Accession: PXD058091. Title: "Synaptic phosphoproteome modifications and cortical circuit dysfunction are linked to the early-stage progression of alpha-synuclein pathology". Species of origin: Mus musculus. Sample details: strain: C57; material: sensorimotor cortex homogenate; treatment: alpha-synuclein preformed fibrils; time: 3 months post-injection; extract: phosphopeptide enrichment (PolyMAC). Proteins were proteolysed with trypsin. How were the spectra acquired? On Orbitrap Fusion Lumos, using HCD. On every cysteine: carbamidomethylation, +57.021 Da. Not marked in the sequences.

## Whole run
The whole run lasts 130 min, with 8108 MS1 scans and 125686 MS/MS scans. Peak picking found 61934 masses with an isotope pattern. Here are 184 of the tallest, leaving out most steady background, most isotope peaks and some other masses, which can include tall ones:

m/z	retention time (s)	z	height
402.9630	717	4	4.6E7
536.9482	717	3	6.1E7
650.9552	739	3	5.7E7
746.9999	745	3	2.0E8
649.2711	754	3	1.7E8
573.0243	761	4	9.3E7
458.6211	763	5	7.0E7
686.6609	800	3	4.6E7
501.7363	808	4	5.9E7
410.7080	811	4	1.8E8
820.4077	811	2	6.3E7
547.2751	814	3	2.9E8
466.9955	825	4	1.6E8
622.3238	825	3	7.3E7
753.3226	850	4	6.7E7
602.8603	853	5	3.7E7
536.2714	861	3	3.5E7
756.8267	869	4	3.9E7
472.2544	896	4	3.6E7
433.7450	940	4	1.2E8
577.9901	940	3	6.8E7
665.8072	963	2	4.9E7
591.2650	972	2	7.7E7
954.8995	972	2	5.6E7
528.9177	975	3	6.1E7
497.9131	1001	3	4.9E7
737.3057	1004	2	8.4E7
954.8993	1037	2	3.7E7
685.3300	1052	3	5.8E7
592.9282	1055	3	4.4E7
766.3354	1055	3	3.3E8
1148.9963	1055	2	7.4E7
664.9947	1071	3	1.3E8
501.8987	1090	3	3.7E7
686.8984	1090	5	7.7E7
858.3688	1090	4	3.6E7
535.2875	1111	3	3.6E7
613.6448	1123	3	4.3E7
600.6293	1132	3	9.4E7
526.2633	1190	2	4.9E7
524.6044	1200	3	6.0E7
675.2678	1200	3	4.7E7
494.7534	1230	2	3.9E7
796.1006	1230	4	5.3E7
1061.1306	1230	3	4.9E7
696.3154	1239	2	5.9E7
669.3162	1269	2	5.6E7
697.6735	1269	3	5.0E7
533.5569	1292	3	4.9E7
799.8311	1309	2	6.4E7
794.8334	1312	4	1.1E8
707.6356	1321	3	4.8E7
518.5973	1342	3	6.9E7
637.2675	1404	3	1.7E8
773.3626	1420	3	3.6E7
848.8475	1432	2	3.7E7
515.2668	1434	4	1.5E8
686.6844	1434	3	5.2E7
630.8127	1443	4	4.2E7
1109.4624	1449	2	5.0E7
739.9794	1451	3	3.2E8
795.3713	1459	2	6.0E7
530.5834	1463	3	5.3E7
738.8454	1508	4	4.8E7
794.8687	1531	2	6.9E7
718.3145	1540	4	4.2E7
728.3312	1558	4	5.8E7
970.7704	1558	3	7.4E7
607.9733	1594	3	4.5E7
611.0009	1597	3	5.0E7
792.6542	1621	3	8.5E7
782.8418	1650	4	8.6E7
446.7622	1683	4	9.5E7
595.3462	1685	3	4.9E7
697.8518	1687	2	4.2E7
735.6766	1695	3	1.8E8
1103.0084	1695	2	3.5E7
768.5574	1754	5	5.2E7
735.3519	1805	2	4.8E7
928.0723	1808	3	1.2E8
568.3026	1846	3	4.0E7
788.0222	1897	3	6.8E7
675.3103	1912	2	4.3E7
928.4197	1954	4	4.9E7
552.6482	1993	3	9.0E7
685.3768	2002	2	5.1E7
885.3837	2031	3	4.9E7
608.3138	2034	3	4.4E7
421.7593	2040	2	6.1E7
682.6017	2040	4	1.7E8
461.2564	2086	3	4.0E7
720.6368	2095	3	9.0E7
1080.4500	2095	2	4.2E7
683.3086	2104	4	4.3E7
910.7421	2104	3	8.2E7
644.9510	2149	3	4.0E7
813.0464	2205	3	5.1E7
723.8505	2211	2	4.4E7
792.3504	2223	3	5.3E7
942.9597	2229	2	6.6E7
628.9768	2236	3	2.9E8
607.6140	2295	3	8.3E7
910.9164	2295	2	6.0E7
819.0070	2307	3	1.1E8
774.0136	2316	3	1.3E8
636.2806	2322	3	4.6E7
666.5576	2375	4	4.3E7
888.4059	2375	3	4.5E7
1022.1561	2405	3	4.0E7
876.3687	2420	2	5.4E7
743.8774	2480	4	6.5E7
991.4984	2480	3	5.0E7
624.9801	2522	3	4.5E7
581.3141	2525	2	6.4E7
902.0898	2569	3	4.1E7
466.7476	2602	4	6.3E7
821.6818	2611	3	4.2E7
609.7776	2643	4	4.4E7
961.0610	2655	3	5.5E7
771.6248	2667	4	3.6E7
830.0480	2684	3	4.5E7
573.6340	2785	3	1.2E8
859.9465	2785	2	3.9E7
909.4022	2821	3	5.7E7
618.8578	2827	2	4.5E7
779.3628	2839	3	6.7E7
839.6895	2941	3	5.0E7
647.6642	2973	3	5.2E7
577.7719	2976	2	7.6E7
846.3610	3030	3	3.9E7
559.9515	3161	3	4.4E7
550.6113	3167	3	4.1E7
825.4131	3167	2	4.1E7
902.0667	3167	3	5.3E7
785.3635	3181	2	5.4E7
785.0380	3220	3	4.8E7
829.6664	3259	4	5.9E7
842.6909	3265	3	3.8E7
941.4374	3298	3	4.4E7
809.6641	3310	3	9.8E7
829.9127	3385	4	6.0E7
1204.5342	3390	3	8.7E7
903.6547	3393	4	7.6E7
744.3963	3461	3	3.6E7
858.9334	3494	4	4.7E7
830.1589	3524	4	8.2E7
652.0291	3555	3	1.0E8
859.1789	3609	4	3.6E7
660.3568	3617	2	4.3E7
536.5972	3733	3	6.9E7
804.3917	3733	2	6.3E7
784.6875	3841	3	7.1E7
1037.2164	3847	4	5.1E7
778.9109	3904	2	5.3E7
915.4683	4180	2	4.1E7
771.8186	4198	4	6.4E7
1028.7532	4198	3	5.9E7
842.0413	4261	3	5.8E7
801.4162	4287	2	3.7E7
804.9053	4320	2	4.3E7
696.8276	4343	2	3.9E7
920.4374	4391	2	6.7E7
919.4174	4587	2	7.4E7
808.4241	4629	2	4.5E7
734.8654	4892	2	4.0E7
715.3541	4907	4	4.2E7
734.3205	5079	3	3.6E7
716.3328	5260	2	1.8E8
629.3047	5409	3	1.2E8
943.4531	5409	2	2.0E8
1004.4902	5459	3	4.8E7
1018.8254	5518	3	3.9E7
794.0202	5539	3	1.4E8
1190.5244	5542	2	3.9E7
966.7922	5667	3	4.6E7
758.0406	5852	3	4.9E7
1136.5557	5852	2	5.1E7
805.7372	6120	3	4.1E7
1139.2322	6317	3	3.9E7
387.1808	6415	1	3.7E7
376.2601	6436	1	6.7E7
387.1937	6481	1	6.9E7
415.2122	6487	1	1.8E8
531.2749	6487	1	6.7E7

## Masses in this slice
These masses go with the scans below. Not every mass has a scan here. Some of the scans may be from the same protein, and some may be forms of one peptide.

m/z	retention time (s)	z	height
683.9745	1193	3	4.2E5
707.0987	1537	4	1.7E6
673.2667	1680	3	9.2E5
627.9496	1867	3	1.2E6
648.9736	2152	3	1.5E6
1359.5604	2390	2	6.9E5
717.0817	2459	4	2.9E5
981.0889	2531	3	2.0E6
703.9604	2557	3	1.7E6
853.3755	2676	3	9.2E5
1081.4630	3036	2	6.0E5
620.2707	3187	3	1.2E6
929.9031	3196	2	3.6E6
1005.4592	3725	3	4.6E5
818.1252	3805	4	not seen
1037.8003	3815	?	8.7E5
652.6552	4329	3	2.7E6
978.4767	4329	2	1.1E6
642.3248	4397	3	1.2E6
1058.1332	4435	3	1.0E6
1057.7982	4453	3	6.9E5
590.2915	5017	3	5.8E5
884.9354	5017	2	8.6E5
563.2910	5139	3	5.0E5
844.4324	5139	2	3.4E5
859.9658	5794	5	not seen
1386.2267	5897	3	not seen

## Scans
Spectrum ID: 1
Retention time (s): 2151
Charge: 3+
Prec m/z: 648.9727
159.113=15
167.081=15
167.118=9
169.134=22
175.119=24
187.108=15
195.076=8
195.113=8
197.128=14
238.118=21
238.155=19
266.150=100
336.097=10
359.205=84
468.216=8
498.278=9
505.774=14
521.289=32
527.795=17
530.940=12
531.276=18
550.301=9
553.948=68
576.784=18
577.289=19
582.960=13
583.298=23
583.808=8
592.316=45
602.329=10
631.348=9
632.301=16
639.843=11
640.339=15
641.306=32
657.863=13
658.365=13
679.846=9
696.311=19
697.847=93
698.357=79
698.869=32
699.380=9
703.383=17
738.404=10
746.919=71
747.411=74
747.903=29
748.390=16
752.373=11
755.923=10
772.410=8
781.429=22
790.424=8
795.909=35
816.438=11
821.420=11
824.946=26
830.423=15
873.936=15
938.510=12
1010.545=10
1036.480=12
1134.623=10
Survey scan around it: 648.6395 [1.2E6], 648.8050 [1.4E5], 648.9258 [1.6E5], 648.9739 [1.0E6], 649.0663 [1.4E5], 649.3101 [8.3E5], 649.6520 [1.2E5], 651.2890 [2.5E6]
Peaks accounted for: 175.119 = y1 +R | 359.205 = y3 +PS | 696.311 = y5 +RT(+79.97) | 576.784 = y9++ | 641.306 = y10++ +E | 697.847 = y11++ +L | 795.909 = y13++ +PV | 530.940 = y13+++ | 187.108 = b2 +VS | 468.216 = y7-NH3++ | 527.795 = y9-H3PO4++ | 592.316 = y10-H3PO4++ | 632.301 = y10-H2O++ | 746.919 = y13-H3PO4++ | 830.423 = y14-H3PO4++ | 873.936 = y15-H3PO4++ | 336.097 = b3-H2O | 159.113 = a2 | 531.276 = y13+++ isotope | 577.289 = y9++ isotope
Call: VSS(+79.97)PVLETVQQRT(+79.97)PSR at M+1 - leaning, 65% or VSS(+79.97)PVLET(+79.97)VQQRTPSR at M+1 - doubtful, 30%
Protein: Serine/arginine repetitive matrix protein 2 (Srrm2, Q8BTI8)

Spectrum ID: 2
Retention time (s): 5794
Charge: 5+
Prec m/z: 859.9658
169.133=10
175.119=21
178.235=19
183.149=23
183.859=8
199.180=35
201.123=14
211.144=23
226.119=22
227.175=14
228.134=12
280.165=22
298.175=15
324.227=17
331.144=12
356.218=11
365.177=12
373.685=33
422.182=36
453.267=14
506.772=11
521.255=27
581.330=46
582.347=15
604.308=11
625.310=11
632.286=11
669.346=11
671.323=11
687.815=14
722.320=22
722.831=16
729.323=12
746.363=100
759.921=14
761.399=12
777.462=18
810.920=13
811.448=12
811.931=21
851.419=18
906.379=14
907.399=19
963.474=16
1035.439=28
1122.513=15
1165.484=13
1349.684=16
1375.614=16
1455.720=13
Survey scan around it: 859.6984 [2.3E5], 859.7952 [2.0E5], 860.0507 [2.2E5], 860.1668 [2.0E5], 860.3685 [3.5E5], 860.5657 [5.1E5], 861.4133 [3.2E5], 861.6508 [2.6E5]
Peaks accounted for: 175.119 = y1 +R | 422.182 = y3 +SC | 521.255 = y4 +V | 746.363 = y6 +PQ | 373.685 = y6++ | 906.379 = y7 +C | 1035.439 = y8 +E | 687.815 = y11++ +PLE | 227.175 = b2 +LI | 324.227 = b3 +P | 632.286 = y5-NH3 | 729.323 = y6-NH3 | 365.177 = y6-NH3++ | 722.320 = y12-H3PO4++ | 199.180 = a2 | 183.149 = internal IP-CO | 201.123 = internal VT | 211.144 = internal IP | 226.119 = internal QP | 228.134 = internal QV | 280.165 = internal PVT-H2O | 298.175 = internal PVT | 356.218 = internal LLE | 581.330 = internal PLLEQ
Call: LIPLLEQPVTEDDS(+79.97)EEEFFDAPCS(+79.97)PLEECPQVSCR - tentative, 55% or LIPLLEQPVT(+79.97)EDDSEEEFFDAPCS(+79.97)PLEECPQVSCR - doubtful, 30%
Protein: Intermembrane lipid transfer protein VPS13A (Vps13a, Q5H8C4)

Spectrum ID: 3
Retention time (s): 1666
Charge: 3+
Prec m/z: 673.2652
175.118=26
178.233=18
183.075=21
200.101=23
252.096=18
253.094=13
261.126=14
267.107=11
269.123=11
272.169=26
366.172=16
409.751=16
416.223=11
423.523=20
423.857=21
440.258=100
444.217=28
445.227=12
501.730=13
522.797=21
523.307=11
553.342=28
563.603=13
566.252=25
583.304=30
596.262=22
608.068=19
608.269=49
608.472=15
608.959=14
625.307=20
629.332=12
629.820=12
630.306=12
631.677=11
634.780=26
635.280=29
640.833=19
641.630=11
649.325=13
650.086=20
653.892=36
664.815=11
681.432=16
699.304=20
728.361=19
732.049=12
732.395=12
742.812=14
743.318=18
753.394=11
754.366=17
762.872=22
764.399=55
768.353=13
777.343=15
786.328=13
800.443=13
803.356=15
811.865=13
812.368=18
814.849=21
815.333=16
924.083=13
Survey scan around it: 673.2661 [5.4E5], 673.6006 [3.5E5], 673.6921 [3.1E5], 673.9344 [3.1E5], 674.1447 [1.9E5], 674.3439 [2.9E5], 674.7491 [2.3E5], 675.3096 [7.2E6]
Peaks accounted for: 175.118 = y1 +R | 272.169 = y2 +P | 440.258 = y4 +PA | 553.342 = y5 +I | 681.432 = y6 +K | 409.751 = y7++ +H | 522.797 = y9++ +PE | 200.101 = b2 +AQ | 183.075 = b2-NH3 | 269.123 = b3-H3PO4
Call: AQS(+79.97)GTDS(+79.97)S(+79.97)PEHKIPAPR - tentative, 40% or AQS(+79.97)GT(+79.97)DSS(+79.97)PEHKIPAPR - doubtful, 30% or AQS(+79.97)GT(+79.97)DS(+79.97)SPEHKIPAPR - doubtful, 15% or AQSGT(+79.97)DS(+79.97)S(+79.97)PEHKIPAPR - doubtful, 10%
Protein: Serine/arginine repetitive matrix protein 2 (Srrm2, Q8BTI8)

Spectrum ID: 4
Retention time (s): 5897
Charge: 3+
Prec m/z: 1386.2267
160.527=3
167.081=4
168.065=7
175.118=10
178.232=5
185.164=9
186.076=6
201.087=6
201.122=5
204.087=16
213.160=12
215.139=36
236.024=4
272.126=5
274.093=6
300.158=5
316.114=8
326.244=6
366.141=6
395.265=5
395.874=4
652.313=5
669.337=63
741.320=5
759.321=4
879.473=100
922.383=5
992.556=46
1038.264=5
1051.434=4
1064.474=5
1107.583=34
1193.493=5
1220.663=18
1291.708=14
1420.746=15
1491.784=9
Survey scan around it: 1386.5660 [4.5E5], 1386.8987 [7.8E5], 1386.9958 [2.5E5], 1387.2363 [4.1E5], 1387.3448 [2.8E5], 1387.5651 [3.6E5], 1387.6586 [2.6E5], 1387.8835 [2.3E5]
Peaks accounted for: 175.118 = y1 +R | 669.337 = y5 | 879.473 = y7 +PL | 992.556 = y8 +L | 1107.583 = y9 +D | 1220.663 = y10 +L | 1291.708 = y11 +A | 1420.746 = y12 +E | 1491.784 = y13 +A | 201.087 = b2 +EA | 316.114 = b3 +D | 759.321 = b7 | 922.383 = b8 +Y | 1051.434 = b9 +E | 1193.493 = b11 +AA | 652.313 = y5-NH3 | 201.122 = internal LS | 272.126 = internal EAA
Call: EADLSDQYEAACES(+79.97)ACSEAES(+79.97)TTAEALDLPLPSYFR - doubtful, 20% or EADLSDQYEAACESACS(+79.97)EAES(+79.97)TTAEALDLPLPSYFR - doubtful, 20% or EADLSDQYEAACES(+79.97)ACS(+79.97)EAESTTAEALDLPLPSYFR - doubtful, 15% or EADLSDQYEAACES(+79.97)ACSEAEST(+79.97)TAEALDLPLPSYFR - doubtful, 10%
Protein: Disks large-associated protein 4 (Dlgap4, B1AZP2), if the peptide is right

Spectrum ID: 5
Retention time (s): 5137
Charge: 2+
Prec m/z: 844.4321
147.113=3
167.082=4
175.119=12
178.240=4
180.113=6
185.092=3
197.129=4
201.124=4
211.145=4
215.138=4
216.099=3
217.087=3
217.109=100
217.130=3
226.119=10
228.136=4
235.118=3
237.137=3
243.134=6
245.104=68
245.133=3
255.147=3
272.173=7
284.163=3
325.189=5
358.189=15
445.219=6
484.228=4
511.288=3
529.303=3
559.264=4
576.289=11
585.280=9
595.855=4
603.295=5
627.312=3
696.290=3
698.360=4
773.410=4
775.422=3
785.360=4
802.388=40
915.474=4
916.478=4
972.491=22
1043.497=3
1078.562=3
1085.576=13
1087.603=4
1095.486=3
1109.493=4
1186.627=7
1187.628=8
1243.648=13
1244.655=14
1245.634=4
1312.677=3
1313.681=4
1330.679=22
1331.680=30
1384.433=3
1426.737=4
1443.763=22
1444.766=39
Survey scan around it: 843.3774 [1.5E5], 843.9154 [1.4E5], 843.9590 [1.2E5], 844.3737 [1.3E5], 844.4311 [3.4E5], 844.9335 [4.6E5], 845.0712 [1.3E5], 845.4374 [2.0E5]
Peaks accounted for: 175.119 = y1 +R | 773.410 = y6 | 802.388 = b9 | 915.474 = b10 +L | 972.491 = b11 +G | 916.478 = b10 isotope
Call: SGPASGLMTLGRQQER - fairly confident, 90%
Protein: Disks large-associated protein 4 (Dlgap4, B1AZP2)

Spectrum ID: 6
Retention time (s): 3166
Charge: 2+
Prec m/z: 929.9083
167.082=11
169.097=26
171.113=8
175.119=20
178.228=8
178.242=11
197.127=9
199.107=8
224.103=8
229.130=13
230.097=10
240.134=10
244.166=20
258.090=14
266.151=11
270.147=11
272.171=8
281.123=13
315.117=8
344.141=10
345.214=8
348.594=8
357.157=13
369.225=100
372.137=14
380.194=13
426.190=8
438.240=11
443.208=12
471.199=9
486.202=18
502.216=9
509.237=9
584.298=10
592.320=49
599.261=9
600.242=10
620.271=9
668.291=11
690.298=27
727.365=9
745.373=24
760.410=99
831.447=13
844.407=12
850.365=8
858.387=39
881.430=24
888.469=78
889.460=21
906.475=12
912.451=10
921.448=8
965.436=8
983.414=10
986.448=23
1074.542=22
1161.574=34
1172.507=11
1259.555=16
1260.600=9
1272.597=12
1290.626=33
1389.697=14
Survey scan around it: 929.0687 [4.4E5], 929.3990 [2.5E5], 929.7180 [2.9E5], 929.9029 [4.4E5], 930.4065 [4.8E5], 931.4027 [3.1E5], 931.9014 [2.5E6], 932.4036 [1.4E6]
Peaks accounted for: 175.119 = y1 +R | 272.171 = y2 +P | 369.225 = y3 +P | 690.298 = y6 +PGS(+79.97) | 858.387 = y8 +PA | 986.448 = y10 +GA | 1172.507 = y11 +W | 1259.555 = y12 +S | 372.137 = b4 | 471.199 = b5 +V | 600.242 = b6 +E | 438.240 = y4-H3PO4 | 592.320 = y6-H3PO4 | 760.410 = y8-H3PO4 | 831.447 = y9-H3PO4 | 888.469 = y10-H3PO4 | 1074.542 = y11-H3PO4 | 1161.574 = y12-H3PO4 | 1290.626 = y13-H3PO4 | 1389.697 = y14-H3PO4 | 983.414 = b10-H2O | 344.141 = a4 | 443.208 = a5 | 169.097 = internal AP | 230.097 = internal PC-CO | 240.134 = internal APA | 258.090 = internal PC | 266.151 = internal PAP | 357.157 = internal PCV | 486.202 = internal PCVE
Call: GGPCVESWGAPAPGS(+79.97)PPR - fairly confident, 90%
Protein: Calcium/calmodulin-dependent protein kinase kinase 2 (Camkk2, Q8C078)

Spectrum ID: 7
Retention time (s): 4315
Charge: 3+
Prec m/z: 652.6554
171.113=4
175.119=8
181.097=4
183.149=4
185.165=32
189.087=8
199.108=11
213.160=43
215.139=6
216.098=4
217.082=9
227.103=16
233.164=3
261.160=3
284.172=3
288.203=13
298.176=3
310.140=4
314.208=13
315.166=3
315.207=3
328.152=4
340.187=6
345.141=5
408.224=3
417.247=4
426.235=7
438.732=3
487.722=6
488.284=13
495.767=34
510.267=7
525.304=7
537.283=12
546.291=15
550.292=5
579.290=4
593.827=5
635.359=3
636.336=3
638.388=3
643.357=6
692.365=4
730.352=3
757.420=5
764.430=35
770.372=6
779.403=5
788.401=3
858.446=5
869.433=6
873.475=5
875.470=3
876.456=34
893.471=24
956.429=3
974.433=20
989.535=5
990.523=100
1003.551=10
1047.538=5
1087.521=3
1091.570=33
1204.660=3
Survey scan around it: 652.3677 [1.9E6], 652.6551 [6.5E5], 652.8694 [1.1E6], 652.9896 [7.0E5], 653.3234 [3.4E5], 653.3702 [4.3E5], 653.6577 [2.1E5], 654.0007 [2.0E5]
Peaks accounted for: 284.172 = y2 +HK | 510.267 = y4 +PE | 974.433 = y8 | 487.722 = y8++ | 1087.521 = y9 +L | 217.082 = b2 +SE | 345.141 = b3 +Q | 770.372 = b7 | 869.433 = b8 +V | 579.290 = y5-H3PO4 | 779.403 = y7-H3PO4 | 876.456 = y8-H3PO4 | 956.429 = y8-H2O | 438.732 = y8-H3PO4++ | 989.535 = y9-H3PO4 | 757.420 = y14-H3PO4++ | 189.087 = a2 | 298.176 = internal PLS | 315.166 = internal SQV | 426.235 = internal QPLS | 525.304 = internal PLSQV | 638.388 = internal PLSQVL
Call: SEQPLSQVLPSLS(+79.97)PEHK - fairly confident, 95% or SEQPLSQVLPS(+79.97)LSPEHK - doubtful, 5%
Protein: Serine/arginine repetitive matrix protein 2 (Srrm2, Q8BTI8)
Probable co-eluting peptide: VLTPELYAELR, charge 2, m/z 652.37; its peaks: 175.119 = y1 | 213.160 = b2 | 288.203 = y2 | 314.208 = b3 | 417.247 = y3 | 488.284 = y4 | 764.430 = y6 | 893.471 = y7 | 990.523 = y8 | 1091.570 = y9 | 1204.660 = y10

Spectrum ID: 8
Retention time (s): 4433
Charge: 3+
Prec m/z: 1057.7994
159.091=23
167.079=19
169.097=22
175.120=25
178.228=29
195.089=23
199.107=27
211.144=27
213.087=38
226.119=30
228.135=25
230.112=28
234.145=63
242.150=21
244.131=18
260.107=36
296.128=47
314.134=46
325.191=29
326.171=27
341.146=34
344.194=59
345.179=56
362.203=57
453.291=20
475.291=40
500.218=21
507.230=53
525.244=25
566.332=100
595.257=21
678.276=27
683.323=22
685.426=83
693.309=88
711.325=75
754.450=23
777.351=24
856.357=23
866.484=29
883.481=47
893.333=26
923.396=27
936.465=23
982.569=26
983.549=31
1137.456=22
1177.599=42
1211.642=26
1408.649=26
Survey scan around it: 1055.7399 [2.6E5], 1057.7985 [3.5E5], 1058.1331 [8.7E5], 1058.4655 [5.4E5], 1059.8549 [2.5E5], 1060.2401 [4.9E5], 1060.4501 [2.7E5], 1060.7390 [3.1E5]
Peaks accounted for: 234.145 = y2 +SK | 362.203 = y3 +Q | 475.291 = y4 +L | 685.426 = y6 +PL | 195.089 = b2 +GH | 525.244 = b5 +TQT | 711.325 = b6 +W | 923.396 = b8 +PD | 344.194 = y3-H2O | 345.179 = y3-NH3 | 754.450 = y7-H3PO4 | 883.481 = y8-H3PO4 | 982.569 = y9-H3PO4 | 1211.642 = y11-H3PO4 | 507.230 = b5-H2O | 693.309 = b6-H2O | 683.323 = a6 | 211.144 = internal PL | 213.087 = internal PD | 228.135 = internal QV | 230.112 = internal TQ | 242.150 = internal LQ | 260.107 = internal MQ | 296.128 = internal PDT-H2O | 314.134 = internal PDT | 326.171 = internal PEV | 500.218 = internal TWPD | 159.091 = imm W
Call: GHTQTWPDTSS(+79.97)PEVMQTQVES(+79.97)PLLQSK - tentative, 50% or GHTQTWPDTSSPEVMQT(+79.97)QVES(+79.97)PLLQSK - doubtful, 20% or GHTQTWPDTS(+79.97)SPEVMQTQVES(+79.97)PLLQSK - doubtful, 10% or GHTQTWPDT(+79.97)SSPEVMQTQVES(+79.97)PLLQSK - doubtful, 5%
Protein: Serine/arginine repetitive matrix protein 2 (Srrm2, Q8BTI8)

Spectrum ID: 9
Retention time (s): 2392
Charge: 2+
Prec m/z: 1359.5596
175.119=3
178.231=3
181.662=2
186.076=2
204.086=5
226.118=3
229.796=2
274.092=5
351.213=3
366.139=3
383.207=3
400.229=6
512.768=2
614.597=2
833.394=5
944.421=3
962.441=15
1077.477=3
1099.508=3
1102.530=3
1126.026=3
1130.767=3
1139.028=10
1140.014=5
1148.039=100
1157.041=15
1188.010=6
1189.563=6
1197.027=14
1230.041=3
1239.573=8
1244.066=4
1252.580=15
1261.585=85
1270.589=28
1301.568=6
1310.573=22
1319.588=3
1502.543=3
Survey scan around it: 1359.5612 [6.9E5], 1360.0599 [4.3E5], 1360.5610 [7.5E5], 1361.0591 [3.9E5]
Peaks accounted for: 175.119 = y1 +R | 400.229 = y3 +PQ | 833.394 = y7 | 962.441 = y8 +E | 1077.477 = y9 +D | 1197.027 = y21++ | 383.207 = y3-NH3 | 944.421 = y8-H2O | 1148.039 = y21-H3PO4++ | 1188.010 = y21-H2O++ | 1099.508 = b11-H3PO4 | 1310.573 = precursor-H3PO4++ | 226.118 = internal PQ | 351.213 = internal PPR
Call: SGT(+79.97)PPRPGS(+79.97)VTNMQADECTATPQR - doubtful, 35% or SGT(+79.97)PPRPGSVT(+79.97)NMQADECTATPQR - doubtful, 35% or S(+79.97)GTPPRPGS(+79.97)VTNMQADECTATPQR - doubtful, 5% or S(+79.97)GTPPRPGSVT(+79.97)NMQADECTATPQR - doubtful, 5%
Protein: Serine/arginine repetitive matrix protein 2 (Srrm2, Q8BTI8), if the peptide is right

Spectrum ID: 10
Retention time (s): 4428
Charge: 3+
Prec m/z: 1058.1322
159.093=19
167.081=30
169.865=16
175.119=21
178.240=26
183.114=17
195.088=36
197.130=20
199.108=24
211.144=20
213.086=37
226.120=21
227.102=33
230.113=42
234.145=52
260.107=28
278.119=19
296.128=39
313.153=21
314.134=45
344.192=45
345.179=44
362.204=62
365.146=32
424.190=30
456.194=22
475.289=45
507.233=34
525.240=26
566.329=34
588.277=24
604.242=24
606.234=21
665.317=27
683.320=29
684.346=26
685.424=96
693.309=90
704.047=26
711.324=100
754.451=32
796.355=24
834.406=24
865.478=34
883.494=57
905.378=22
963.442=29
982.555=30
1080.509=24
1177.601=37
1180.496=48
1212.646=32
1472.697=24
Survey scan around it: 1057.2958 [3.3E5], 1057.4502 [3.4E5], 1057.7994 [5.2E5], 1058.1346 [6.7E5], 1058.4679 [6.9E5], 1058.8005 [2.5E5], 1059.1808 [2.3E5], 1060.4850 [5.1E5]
Peaks accounted for: 234.145 = y2 +SK | 362.204 = y3 +Q | 475.289 = y4 +L | 685.424 = y6 +PL | 834.406 = y14++ | 195.088 = b2 +GH | 424.190 = b4 +TQ | 525.240 = b5 +T | 711.324 = b6 +W | 344.192 = y3-H2O | 345.179 = y3-NH3 | 754.451 = y7-H3PO4 | 883.494 = y8-H3PO4 | 963.442 = y8-H2O | 982.555 = y9-H3PO4 | 507.233 = b5-H2O | 693.309 = b6-H2O | 905.378 = b8-H2O | 1180.496 = b11-H3PO4 | 199.108 = internal PE-CO | 211.144 = internal PL | 213.086 = internal PD | 227.102 = internal PE | 230.113 = internal TQ | 260.107 = internal MQ | 314.134 = internal PDT | 159.093 = imm W
Call: GHTQTWPDTSS(+79.97)PEVMQTQVES(+79.97)PLLQSK at M+1 - tentative, 45% or GHTQTWPDTSSPEVMQT(+79.97)QVES(+79.97)PLLQSK at M+1 - doubtful, 20% or GHTQTWPDTS(+79.97)SPEVMQTQVES(+79.97)PLLQSK at M+1 - doubtful, 20% or GHTQTWPDT(+79.97)SSPEVMQTQVES(+79.97)PLLQSK at M+1 - doubtful, 15%
Protein: Serine/arginine repetitive matrix protein 2 (Srrm2, Q8BTI8)

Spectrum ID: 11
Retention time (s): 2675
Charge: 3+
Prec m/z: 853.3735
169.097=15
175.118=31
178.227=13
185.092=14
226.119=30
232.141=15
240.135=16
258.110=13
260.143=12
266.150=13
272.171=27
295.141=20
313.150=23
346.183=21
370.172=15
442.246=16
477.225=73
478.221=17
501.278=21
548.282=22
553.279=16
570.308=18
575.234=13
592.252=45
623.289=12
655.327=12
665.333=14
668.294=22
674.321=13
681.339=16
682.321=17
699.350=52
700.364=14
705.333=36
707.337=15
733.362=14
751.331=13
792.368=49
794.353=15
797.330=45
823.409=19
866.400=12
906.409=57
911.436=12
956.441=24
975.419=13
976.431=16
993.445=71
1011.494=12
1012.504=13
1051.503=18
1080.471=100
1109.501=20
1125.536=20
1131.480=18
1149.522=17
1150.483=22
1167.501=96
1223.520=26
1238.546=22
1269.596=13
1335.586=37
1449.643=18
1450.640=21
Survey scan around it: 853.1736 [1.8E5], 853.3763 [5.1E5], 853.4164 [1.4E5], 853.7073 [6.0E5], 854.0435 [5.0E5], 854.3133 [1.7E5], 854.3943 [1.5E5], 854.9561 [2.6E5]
Peaks accounted for: 175.118 = y1 +R | 232.141 = y2 +G | 346.183 = y3 +N | 477.225 = y4 +M | 592.252 = y5 +D | 705.333 = y6 +L | 792.368 = y7 +S | 906.409 = y8 +N | 993.445 = y9 +S | 1080.471 = y10 +S | 1167.501 = y11 +S | 1238.546 = y12 +A | 1335.586 = y13 +P | 1449.643 = y15 +GG | 260.143 = b2 +KM | 668.294 = b5 +S(+79.97)LQ | 797.330 = b6 +E | 1223.520 = b11 | 575.234 = y5-NH3 | 975.419 = y9-H2O | 976.431 = y9-NH3 | 1150.483 = y11-NH3 | 442.246 = b4-H3PO4 | 570.308 = b5-H3PO4 | 699.350 = b6-H3PO4 | 1011.494 = b9-H3PO4 | 1125.536 = b11-H3PO4 | 169.097 = internal PA | 185.092 = internal PS | 226.119 = internal GPA | 258.110 = internal QE | 295.141 = internal PSQ-H2O | 313.150 = internal PSQ | 370.172 = internal PSQG | 1012.504 = b9-H3PO4 isotope | 1450.640 = y15 isotope
Call: KMS(+79.97)LQEPSQGGPASSSNSLDMNGR - confident, 99%
Protein: Calcium/calmodulin-dependent protein kinase kinase 2 (Camkk2, Q8C078)

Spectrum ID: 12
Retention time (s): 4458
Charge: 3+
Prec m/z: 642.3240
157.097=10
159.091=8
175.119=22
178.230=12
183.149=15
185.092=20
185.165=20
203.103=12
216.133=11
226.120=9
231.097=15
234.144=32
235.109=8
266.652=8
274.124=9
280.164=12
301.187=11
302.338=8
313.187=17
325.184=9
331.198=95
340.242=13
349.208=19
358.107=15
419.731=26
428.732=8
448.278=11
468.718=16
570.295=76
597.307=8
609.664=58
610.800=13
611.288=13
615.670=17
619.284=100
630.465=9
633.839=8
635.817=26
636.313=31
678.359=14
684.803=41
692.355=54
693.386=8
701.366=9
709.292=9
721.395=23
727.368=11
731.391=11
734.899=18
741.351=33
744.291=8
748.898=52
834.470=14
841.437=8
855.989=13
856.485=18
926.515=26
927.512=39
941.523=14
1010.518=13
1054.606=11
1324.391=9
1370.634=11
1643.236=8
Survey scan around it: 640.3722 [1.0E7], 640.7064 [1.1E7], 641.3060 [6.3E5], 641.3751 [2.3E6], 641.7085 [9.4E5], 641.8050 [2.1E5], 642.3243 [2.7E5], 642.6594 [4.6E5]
Peaks accounted for: 234.144 = y2 +SK | 331.198 = y3 +P | 468.718 = b7++ | 619.284 = b10++ +SVD | 684.803 = b11++ +M | 741.351 = b12++ +L | 216.133 = y2-H2O | 313.187 = y3-H2O | 157.097 = y3-H2O++ | 419.731 = b7-H3PO4++ | 570.295 = b10-H3PO4++ | 635.817 = b11-H3PO4++ | 692.355 = b12-H3PO4++ | 748.898 = b13-H3PO4++ | 609.664 = precursor-H3PO4+++ | 636.313 = precursor-H2O+++ | 185.092 = internal PS
Call: RS(+79.97)LDRLDSVDMLLPSK - fairly confident, 85%
Protein: Disks large-associated protein 4 (Dlgap4, B1AZP2)

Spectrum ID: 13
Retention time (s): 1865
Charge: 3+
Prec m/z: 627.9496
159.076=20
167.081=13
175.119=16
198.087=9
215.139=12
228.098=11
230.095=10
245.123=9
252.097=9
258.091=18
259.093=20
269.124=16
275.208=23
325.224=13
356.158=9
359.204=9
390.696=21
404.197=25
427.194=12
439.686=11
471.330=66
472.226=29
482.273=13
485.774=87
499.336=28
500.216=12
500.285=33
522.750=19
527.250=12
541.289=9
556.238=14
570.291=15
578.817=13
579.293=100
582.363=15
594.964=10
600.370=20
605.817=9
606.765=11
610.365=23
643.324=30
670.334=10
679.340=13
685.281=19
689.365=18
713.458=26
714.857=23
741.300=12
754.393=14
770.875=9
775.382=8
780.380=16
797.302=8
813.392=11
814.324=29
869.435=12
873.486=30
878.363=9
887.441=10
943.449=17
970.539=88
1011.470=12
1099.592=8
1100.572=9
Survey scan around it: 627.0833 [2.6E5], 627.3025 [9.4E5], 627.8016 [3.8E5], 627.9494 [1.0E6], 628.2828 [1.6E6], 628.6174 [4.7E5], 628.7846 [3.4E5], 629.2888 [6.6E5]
Peaks accounted for: 275.208 = y2 +KK | 471.330 = y4 +PV | 600.370 = y5 +E | 713.458 = y6 +L | 873.486 = y7 +C | 970.539 = y8 +P | 485.774 = y8++ | 1099.592 = y9 +E | 679.340 = y11++ +EE | 714.857 = y12++ +A | 159.076 = b2 +SA | 582.363 = y5-H2O | 541.289 = y9-H2O++ | 605.817 = y10-H2O++ | 670.334 = y11-H2O++ | 813.392 = y14-H3PO4++ | 228.098 = b3-H3PO4 | 356.158 = b4-H3PO4 | 427.194 = b5-H3PO4 | 556.238 = b6-H3PO4 | 685.281 = b7-H3PO4 | 814.324 = b8-H3PO4 | 230.095 = internal PC-CO | 258.091 = internal PC | 259.093 = internal EE | 325.224 = internal PVK | 500.216 = internal EPCL
Call: SAS(+79.97)QAEEEPCLEPVKK - fairly confident, 95%
Protein: Voltage-dependent L-type calcium channel subunit beta-2 (Cacnb2, Q8CC27)

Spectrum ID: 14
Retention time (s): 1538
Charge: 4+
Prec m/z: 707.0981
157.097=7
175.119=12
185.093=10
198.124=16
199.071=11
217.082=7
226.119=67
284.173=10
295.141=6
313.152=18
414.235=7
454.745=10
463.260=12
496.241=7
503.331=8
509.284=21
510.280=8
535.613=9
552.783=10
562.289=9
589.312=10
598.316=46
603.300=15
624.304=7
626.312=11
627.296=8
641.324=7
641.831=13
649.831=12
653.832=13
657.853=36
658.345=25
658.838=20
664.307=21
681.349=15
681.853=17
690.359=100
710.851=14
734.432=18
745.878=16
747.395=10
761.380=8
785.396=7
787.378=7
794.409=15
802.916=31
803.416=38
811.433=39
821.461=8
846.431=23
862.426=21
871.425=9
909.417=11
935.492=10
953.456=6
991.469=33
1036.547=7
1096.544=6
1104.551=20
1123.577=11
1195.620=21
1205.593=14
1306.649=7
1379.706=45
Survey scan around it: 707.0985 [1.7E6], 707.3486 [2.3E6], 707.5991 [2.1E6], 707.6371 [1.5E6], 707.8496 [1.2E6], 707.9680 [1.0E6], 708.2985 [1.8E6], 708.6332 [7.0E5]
Peaks accounted for: 284.173 = y2 +HK | 509.284 = y4 +PQ | 734.432 = y6 +PK | 821.461 = y7 +S | 1195.620 = y10 +PYN | 598.316 = y10++ | 641.831 = y11++ +S | 1379.706 = y12 +P | 690.359 = y12++ | 802.916 = y14++ +PQ | 535.613 = y14+++ | 846.431 = y15++ +S | 414.235 = b4 | 909.417 = b8 | 589.312 = y10-H2O++ | 681.349 = y12-H2O++ | 745.878 = y13-NH3++ | 794.409 = y14-NH3++ | 811.433 = b8-H3PO4 | 454.745 = b9-H3PO4++ | 1036.547 = b10-H3PO4 | 1123.577 = b11-H3PO4 | 562.289 = b11-H3PO4++ | 157.097 = internal SP-CO | 185.093 = internal SP | 198.124 = internal PQ-CO | 199.071 = internal DT-H2O | 217.082 = internal DT | 226.119 = internal PQ | 295.141 = internal PQS-H2O | 313.152 = internal PQS | 681.853 = y12-H2O++ isotope | 803.416 = y14++ isotope
Call: AVKDTLS(+79.97)NPQSPQPSPYNSPKPQHK - tentative, 50% or AVKDT(+79.97)LSNPQSPQPSPYNSPKPQHK - tentative, 50%
Protein: E3 ubiquitin-protein ligase NEDD4-like (Nedd4l, Q8CFI0)

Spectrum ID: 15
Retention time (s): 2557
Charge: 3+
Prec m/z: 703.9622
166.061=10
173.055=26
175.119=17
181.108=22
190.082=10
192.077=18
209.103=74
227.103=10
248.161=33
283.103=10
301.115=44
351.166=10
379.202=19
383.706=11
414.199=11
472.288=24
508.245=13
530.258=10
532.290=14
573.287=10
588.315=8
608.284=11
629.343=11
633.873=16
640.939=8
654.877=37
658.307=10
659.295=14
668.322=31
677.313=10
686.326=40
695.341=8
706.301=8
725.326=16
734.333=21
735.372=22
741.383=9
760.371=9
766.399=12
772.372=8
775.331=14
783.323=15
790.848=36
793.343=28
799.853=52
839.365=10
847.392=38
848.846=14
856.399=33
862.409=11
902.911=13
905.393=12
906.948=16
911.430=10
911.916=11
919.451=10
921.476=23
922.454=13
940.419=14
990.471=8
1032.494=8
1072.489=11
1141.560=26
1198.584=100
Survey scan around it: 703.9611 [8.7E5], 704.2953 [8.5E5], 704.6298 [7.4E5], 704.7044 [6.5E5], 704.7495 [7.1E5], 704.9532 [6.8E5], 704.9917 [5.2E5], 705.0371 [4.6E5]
Peaks accounted for: 248.161 = y2 +TK | 379.202 = y3 +M | 508.245 = y4 +E | 783.323 = y12++ | 848.846 = y13++ +M | 905.393 = y14++ +L | 173.055 = b2 +GD | 301.115 = b3 +Q | 414.199 = b4 +L | 1072.489 = b9 | 706.301 = y6-H3PO4 | 793.343 = y7-H3PO4 | 940.419 = y8-H3PO4 | 677.313 = y11-H3PO4++ | 734.333 = y12-H3PO4++ | 799.853 = y13-H3PO4++ | 856.399 = y14-H3PO4++ | 283.103 = b3-H2O
Call: GDQLMNRQEFSS(+79.97)EEMTK - leaning, 65% or GDQLMNRQEFS(+79.97)SEEMTK - doubtful, 30%
Protein: Vascular cell adhesion protein 1 (Vcam1, P29533)

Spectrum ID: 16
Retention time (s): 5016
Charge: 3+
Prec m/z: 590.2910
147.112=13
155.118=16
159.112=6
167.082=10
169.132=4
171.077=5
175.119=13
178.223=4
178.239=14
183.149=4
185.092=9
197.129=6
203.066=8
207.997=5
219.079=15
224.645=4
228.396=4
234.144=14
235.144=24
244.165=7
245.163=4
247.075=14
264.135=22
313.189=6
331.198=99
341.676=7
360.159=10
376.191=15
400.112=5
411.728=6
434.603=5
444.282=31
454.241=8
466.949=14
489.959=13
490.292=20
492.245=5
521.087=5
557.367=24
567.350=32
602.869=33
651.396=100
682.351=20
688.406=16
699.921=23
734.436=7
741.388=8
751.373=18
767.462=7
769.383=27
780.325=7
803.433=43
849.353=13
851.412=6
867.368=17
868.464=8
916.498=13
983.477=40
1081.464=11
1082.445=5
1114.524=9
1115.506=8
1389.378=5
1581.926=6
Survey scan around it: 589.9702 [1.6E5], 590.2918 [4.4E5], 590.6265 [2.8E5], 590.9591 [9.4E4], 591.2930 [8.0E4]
Peaks accounted for: 147.112 = y1 +K | 234.144 = y2 +S | 331.198 = y3 +P | 444.282 = y4 +L | 557.367 = y5 +L | 688.406 = y6 +M | 803.433 = y7 +D | 780.325 = b6 | 867.368 = b7 +S | 1081.464 = b9 +VD | 313.189 = y3-H2O | 454.241 = b4-H3PO4 | 682.351 = b6-H3PO4 | 341.676 = b6-H3PO4++ | 769.383 = b7-H3PO4 | 849.353 = b7-H2O | 868.464 = b8-H3PO4 | 983.477 = b9-H3PO4 | 492.245 = b9-H3PO4++ | 1114.524 = b10-H3PO4 | 167.082 = internal PS-H2O | 185.092 = internal PS | 203.066 = internal DS | 219.079 = internal DM-CO | 247.075 = internal DM | 360.159 = internal DML
Call: S(+79.97)LDRLDSVDMLLPSK - confident, 99%
Protein: Disks large-associated protein 4 (Dlgap4, B1AZP2)

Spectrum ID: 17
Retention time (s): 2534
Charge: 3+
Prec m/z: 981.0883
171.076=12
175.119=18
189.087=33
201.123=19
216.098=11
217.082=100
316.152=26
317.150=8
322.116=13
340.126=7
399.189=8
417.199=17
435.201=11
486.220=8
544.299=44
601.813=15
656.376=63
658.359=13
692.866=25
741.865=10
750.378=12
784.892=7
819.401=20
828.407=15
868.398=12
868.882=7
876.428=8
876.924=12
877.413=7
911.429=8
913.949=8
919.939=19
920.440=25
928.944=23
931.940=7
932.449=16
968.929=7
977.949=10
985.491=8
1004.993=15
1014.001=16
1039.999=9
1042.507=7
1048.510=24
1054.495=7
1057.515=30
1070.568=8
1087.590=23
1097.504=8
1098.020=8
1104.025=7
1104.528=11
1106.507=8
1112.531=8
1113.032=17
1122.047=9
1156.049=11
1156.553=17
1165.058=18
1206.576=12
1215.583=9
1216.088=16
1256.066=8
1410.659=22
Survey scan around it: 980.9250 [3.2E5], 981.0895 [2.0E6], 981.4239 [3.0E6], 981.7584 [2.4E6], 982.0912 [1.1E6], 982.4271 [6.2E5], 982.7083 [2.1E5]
Peaks accounted for: 175.119 = y1 +R | 656.376 = y6 | 1087.590 = y10 | 544.299 = y10++ | 601.813 = y11++ +D | 658.359 = y12++ +L | 217.082 = b2 +SE | 316.152 = b3 +V | 417.199 = b4 +T | 1070.568 = y10-NH3 | 692.866 = y13-H3PO4++ | 750.378 = y14-H3PO4++ | 1106.507 = y21-H3PO4++ | 399.189 = b4-H2O | 486.220 = b5-H2O | 189.087 = a2 | 201.123 = internal VT | 216.098 = internal SQ | 317.150 = internal TSQ
Call: SEVTSQSGLS(+79.97)NSSDS(+79.97)LDSSTRPPSVTR - doubtful, 30% or SEVTSQSGLSNSS(+79.97)DS(+79.97)LDSSTRPPSVTR - doubtful, 25% or SEVTSQSGLSNS(+79.97)SDS(+79.97)LDSSTRPPSVTR - doubtful, 20% or SEVTSQS(+79.97)GLSNSSDS(+79.97)LDSSTRPPSVTR - doubtful, 10%
Protein: Disks large-associated protein 4 (Dlgap4, B1AZP2)

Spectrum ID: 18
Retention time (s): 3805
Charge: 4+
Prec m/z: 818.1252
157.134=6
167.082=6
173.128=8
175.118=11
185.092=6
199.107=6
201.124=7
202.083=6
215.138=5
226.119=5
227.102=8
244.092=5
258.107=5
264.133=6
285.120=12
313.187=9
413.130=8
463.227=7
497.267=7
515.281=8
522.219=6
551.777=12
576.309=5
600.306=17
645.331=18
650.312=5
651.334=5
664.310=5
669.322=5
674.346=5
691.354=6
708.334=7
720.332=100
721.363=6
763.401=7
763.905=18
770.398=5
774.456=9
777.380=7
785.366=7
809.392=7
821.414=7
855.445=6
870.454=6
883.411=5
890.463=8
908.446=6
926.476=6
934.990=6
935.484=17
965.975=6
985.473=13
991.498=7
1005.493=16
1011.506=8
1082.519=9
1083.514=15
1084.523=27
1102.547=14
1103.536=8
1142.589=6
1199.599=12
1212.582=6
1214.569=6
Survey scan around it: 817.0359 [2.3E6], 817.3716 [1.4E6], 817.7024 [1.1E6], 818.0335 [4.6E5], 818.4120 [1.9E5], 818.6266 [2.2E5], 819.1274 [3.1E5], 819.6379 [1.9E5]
Peaks accounted for: 175.118 = y1 +R | 463.227 = y4 +SNS | 576.309 = y5 +L | 821.414 = y8 +TGS | 908.446 = y9 +S | 1005.493 = y10 +P | 1102.547 = y11 +P | 551.777 = y11++ | 1199.599 = y12 +P | 600.306 = y12++ | 313.187 = b3 +AIQ | 645.331 = y6-H2O | 691.354 = y14-H3PO4++ | 855.445 = y17-H3PO4++ | 157.134 = a2
Call: AIQAGCSQEEDSVSLQSLS(+79.97)PPPSTGSLSNSR - leaning, 70% or AIQAGCSQEEDSVSLQS(+79.97)LSPPPSTGSLSNSR - doubtful, 10%
Protein: Disks large-associated protein 4 (Dlgap4, B1AZP2), if the peptide is right

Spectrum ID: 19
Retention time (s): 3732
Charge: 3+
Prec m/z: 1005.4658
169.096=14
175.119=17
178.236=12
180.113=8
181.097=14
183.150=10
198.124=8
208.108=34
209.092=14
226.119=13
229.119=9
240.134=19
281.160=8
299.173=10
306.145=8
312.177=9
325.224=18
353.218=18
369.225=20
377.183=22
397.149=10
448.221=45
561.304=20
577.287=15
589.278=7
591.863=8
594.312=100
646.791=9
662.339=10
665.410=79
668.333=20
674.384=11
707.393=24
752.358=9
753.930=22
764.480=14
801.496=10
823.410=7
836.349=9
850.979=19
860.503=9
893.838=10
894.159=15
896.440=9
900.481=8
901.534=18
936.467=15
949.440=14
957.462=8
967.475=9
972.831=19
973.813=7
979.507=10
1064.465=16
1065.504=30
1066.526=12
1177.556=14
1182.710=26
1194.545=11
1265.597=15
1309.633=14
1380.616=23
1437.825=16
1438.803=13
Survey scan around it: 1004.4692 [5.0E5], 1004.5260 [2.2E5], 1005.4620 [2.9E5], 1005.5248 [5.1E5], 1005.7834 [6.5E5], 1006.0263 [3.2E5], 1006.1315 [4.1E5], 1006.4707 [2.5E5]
Peaks accounted for: 175.119 = y1 +R | 312.177 = y2 +H | 594.312 = y5 +PAN | 707.393 = y6 +I | 936.467 = y8 +ND | 1065.504 = y9 +E | 1194.545 = y10 +E | 1265.597 = y11 +A | 1380.616 = y12 +D | 1309.633 = y25++ | 397.149 = b3 +KST(+79.97) | 836.349 = b8 | 949.440 = b9 +I | 1064.465 = b10 +D | 1177.556 = b11 +I | 589.278 = b11++ | 646.791 = b12++ +D | 577.287 = y5-NH3 | 198.124 = b2-H2O | 299.173 = b3-H3PO4
Call: KST(+79.97)PPSSAIDIDATGLDAEENDIPANHR - tentative, 45% or KS(+79.97)TPPSSAIDIDATGLDAEENDIPANHR - tentative, 45%
Protein: Voltage-dependent L-type calcium channel subunit beta-2 (Cacnb2, Q8CC27)

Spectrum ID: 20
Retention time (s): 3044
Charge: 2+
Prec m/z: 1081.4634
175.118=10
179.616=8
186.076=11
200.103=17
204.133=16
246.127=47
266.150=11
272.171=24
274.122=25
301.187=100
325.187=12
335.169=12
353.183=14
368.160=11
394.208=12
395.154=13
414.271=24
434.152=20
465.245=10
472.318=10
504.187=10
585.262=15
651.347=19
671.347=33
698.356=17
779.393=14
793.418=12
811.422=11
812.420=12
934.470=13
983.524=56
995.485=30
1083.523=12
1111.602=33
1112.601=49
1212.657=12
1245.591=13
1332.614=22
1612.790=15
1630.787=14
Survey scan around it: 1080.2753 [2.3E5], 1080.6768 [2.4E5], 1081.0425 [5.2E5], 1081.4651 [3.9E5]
Peaks accounted for: 175.118 = y1 +R | 272.171 = y2 +P | 671.347 = y6 | 274.122 = b2 +CI | 434.152 = b3 +C | 995.485 = y10-H3PO4 | 1245.591 = y12-H3PO4 | 1332.614 = y13-H3PO4 | 246.127 = a2
Call: CICPSLSYSPASS(+79.97)PQSSPR at M+1 - tentative, 55% or CICPSLSYSPAS(+79.97)SPQSSPR at M+1 - doubtful, 10%
Protein: Calcium/calmodulin-dependent protein kinase kinase 2 (Camkk2, Q8C078), if the peptide is right

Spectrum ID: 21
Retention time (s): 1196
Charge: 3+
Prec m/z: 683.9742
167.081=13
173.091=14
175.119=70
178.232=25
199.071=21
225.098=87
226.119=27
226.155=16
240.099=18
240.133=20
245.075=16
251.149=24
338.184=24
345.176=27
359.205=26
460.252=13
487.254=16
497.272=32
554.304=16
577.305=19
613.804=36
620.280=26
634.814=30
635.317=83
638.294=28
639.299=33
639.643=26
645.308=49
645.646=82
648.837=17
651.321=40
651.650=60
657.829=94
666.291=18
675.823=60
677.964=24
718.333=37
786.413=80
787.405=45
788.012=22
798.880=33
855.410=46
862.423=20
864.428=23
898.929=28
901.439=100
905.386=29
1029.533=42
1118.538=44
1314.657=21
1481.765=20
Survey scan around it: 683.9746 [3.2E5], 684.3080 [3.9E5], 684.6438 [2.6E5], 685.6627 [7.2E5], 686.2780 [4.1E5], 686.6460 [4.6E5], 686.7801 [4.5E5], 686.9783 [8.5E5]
Peaks accounted for: 175.119 = y1 +R | 359.205 = y3 +PS | 460.252 = y4 +T | 786.413 = y7 +TPQ | 901.439 = y8 +D | 1029.533 = y9 +K | 1314.657 = y12 +PGM | 657.829 = y12++ | 225.098 = b2 +HS | 338.184 = b3 +L | 864.428 = y17-H3PO4++ | 638.294 = b7-H3PO4 | 651.321 = precursor-H3PO4+++ | 677.964 = precursor-H2O+++ | 345.176 = internal KDT | 651.650 = precursor-H3PO4+++ isotope
Call: HSLSGSS(+79.97)PGMKDTPQTPSR - tentative, 45% or HSLS(+79.97)GSSPGMKDTPQTPSR - doubtful, 35% or HSLSGS(+79.97)SPGMKDTPQTPSR - doubtful, 15%
Protein: Serine/arginine repetitive matrix protein 2 (Srrm2, Q8BTI8)

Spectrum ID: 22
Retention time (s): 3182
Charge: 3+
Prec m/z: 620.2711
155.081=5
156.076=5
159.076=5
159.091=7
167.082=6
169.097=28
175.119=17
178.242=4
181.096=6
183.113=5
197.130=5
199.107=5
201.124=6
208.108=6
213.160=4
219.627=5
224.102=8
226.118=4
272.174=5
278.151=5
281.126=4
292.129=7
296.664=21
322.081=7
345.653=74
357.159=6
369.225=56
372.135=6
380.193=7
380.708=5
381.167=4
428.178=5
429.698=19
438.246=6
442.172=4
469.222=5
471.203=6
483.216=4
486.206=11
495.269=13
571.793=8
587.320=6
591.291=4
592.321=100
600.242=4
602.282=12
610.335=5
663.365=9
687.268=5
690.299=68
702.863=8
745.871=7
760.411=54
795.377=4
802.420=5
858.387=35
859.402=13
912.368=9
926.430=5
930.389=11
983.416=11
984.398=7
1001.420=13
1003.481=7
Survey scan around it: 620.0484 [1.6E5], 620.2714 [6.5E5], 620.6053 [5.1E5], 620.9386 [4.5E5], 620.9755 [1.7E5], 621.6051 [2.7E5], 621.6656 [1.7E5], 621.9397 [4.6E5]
The same neutral mass as scan 6, at another charge and at about the same time. Recurring here: scan 6's b4, b5, b6, y1, y2, y3, y6 and y8.
Peaks accounted for: 175.119 = y1 +R | 272.174 = y2 +P | 369.225 = y3 +P | 690.299 = y6 +PGS(+79.97) | 345.653 = y6++ | 381.167 = y7++ +A | 858.387 = y8 +P | 429.698 = y8++ | 372.135 = b4 | 471.203 = b5 +V | 600.242 = b6 +E | 687.268 = b7 +S | 930.389 = b9 +WG | 1001.420 = b10 +A | 438.246 = y4-H3PO4 | 219.627 = y4-H3PO4++ | 495.269 = y5-H3PO4 | 592.321 = y6-H3PO4 | 296.664 = y6-H3PO4++ | 663.365 = y7-H3PO4 | 760.411 = y8-H3PO4 | 380.708 = y8-H3PO4++ | 912.368 = b9-H2O | 983.416 = b10-H2O | 155.081 = internal GP | 169.097 = internal AP | 226.118 = internal GAP | 322.081 = internal PGS(+79.97) | 357.159 = internal PCV | 486.206 = internal PCVE | 159.091 = imm W
Call: GGPCVESWGAPAPGS(+79.97)PPR - confident, 99%
Protein: Calcium/calmodulin-dependent protein kinase kinase 2 (Camkk2, Q8C078)

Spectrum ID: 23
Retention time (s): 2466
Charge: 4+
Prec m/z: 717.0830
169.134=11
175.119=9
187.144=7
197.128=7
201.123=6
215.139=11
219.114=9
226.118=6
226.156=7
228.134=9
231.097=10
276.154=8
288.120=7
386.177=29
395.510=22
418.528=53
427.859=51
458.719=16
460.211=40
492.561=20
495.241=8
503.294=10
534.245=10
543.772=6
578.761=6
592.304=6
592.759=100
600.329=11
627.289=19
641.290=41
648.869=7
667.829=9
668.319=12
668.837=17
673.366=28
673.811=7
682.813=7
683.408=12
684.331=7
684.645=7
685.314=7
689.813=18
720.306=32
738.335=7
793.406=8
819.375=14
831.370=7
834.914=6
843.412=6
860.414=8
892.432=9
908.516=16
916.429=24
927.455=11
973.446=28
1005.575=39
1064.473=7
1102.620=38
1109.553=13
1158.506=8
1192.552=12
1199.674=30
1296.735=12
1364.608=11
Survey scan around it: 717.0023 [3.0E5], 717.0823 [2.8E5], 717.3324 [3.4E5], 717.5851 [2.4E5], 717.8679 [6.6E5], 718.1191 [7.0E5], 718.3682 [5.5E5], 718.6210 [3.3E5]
Peaks accounted for: 276.154 = y2 +EK | 534.245 = y4 +EE | 720.306 = y6 +GE | 819.375 = y7 +V | 916.429 = y8 +P | 458.719 = y8++ | 973.446 = y9 +G | 215.139 = b2 +LT | 1364.608 = b12 | 682.813 = b12++ | 197.128 = b2-H2O | 673.811 = b12-H2O++ | 187.144 = a2
Call: LTVENS(+79.97)PKQETGITEGQGPVGEEEEK - leaning, 65% or LTVENSPKQET(+79.97)GITEGQGPVGEEEEK - doubtful, 15%
Protein: Density-regulated protein (Denr, Q9CQJ6), if the peptide is right

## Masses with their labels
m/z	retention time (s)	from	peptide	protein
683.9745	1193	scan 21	HSLSGSS(+79.97)PGMKDTPQTPSR (site uncertain)	Srrm2
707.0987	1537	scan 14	AVKDTLS(+79.97)NPQSPQPSPYNSPKPQHK (site uncertain)	Nedd4l
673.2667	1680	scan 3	AQS(+79.97)GTDS(+79.97)S(+79.97)PEHKIPAPR (site uncertain)	Srrm2
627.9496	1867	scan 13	SAS(+79.97)QAEEEPCLEPVKK	Cacnb2
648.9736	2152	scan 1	VSS(+79.97)PVLETVQQRT(+79.97)PSR at M+1 (site uncertain)	Srrm2
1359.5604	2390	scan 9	SGT(+79.97)PPRPGS(+79.97)VTNMQADECTATPQR (only a guess)	Srrm2, if the peptide is right
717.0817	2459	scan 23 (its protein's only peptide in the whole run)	LTVENS(+79.97)PKQETGITEGQGPVGEEEEK (uncertain)	Denr, if the peptide is right (rests on one peptide)
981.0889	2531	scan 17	SEVTSQSGLS(+79.97)NSSDS(+79.97)LDSSTRPPSVTR (site uncertain)	Dlgap4
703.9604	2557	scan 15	GDQLMNRQEFSS(+79.97)EEMTK (site uncertain)	Vcam1
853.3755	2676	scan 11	KMS(+79.97)LQEPSQGGPASSSNSLDMNGR	Camkk2
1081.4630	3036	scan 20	CICPSLSYSPASS(+79.97)PQSSPR at M+1 (uncertain)	Camkk2, if the peptide is right
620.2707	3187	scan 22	GGPCVESWGAPAPGS(+79.97)PPR	Camkk2
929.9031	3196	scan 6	GGPCVESWGAPAPGS(+79.97)PPR	Camkk2
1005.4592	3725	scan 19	KST(+79.97)PPSSAIDIDATGLDAEENDIPANHR (site uncertain)	Cacnb2
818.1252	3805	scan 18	AIQAGCSQEEDSVSLQSLS(+79.97)PPPSTGSLSNSR (uncertain)	Dlgap4, if the peptide is right
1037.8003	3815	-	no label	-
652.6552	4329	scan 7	SEQPLSQVLPSLS(+79.97)PEHK (site uncertain)	Srrm2
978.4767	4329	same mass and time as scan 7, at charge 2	SEQPLSQVLPSLS(+79.97)PEHK (site uncertain)	Srrm2
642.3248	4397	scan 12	RS(+79.97)LDRLDSVDMLLPSK	Dlgap4
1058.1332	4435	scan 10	GHTQTWPDTSS(+79.97)PEVMQTQVES(+79.97)PLLQSK at M+1 (site uncertain)	Srrm2
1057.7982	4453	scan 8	GHTQTWPDTSS(+79.97)PEVMQTQVES(+79.97)PLLQSK (site uncertain)	Srrm2
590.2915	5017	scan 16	S(+79.97)LDRLDSVDMLLPSK	Dlgap4
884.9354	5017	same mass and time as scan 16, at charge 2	S(+79.97)LDRLDSVDMLLPSK	Dlgap4
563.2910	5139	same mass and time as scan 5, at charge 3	SGPASGLMTLGRQQER	Dlgap4
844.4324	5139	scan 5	SGPASGLMTLGRQQER	Dlgap4
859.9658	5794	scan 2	LIPLLEQPVTEDDS(+79.97)EEEFFDAPCS(+79.97)PLEECPQVSCR (site uncertain)	Vps13a
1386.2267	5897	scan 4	EADLSDQYEAACES(+79.97)ACSEAES(+79.97)TTAEALDLPLPSYFR (only a guess)	Dlgap4, if the peptide is right

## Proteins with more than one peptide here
- Scans 1, 3, 7, 8, 10 and 21: 5 peptides of Serine/arginine repetitive matrix protein 2 (Srrm2, Q8BTI8). These scans cover residues 1028-1054, 1204-1220, 1358-1373, 1413-1431 and 1570-1586 of its 2703 residues. Scan 9 may belong here too.
- Scans 5, 12, 16 and 17: 4 peptides of Disks large-associated protein 4 (Dlgap4, B1AZP2). These scans cover residues 220-235, 414-429 and 597-623 of its 992 residues. Scans 4 and 18 may belong here too.
- Scans 6, 11 and 22: 2 peptides of Calcium/calmodulin-dependent protein kinase kinase 2 (Camkk2, Q8C078). These scans cover residues 97-120 and 558-575 of its 588 residues. Scan 20 may belong here too.
- Scans 13 and 19: 2 peptides of Voltage-dependent L-type calcium channel subunit beta-2 (Cacnb2, Q8CC27). These scans cover residues 213-240 and 508-523 of its 655 residues.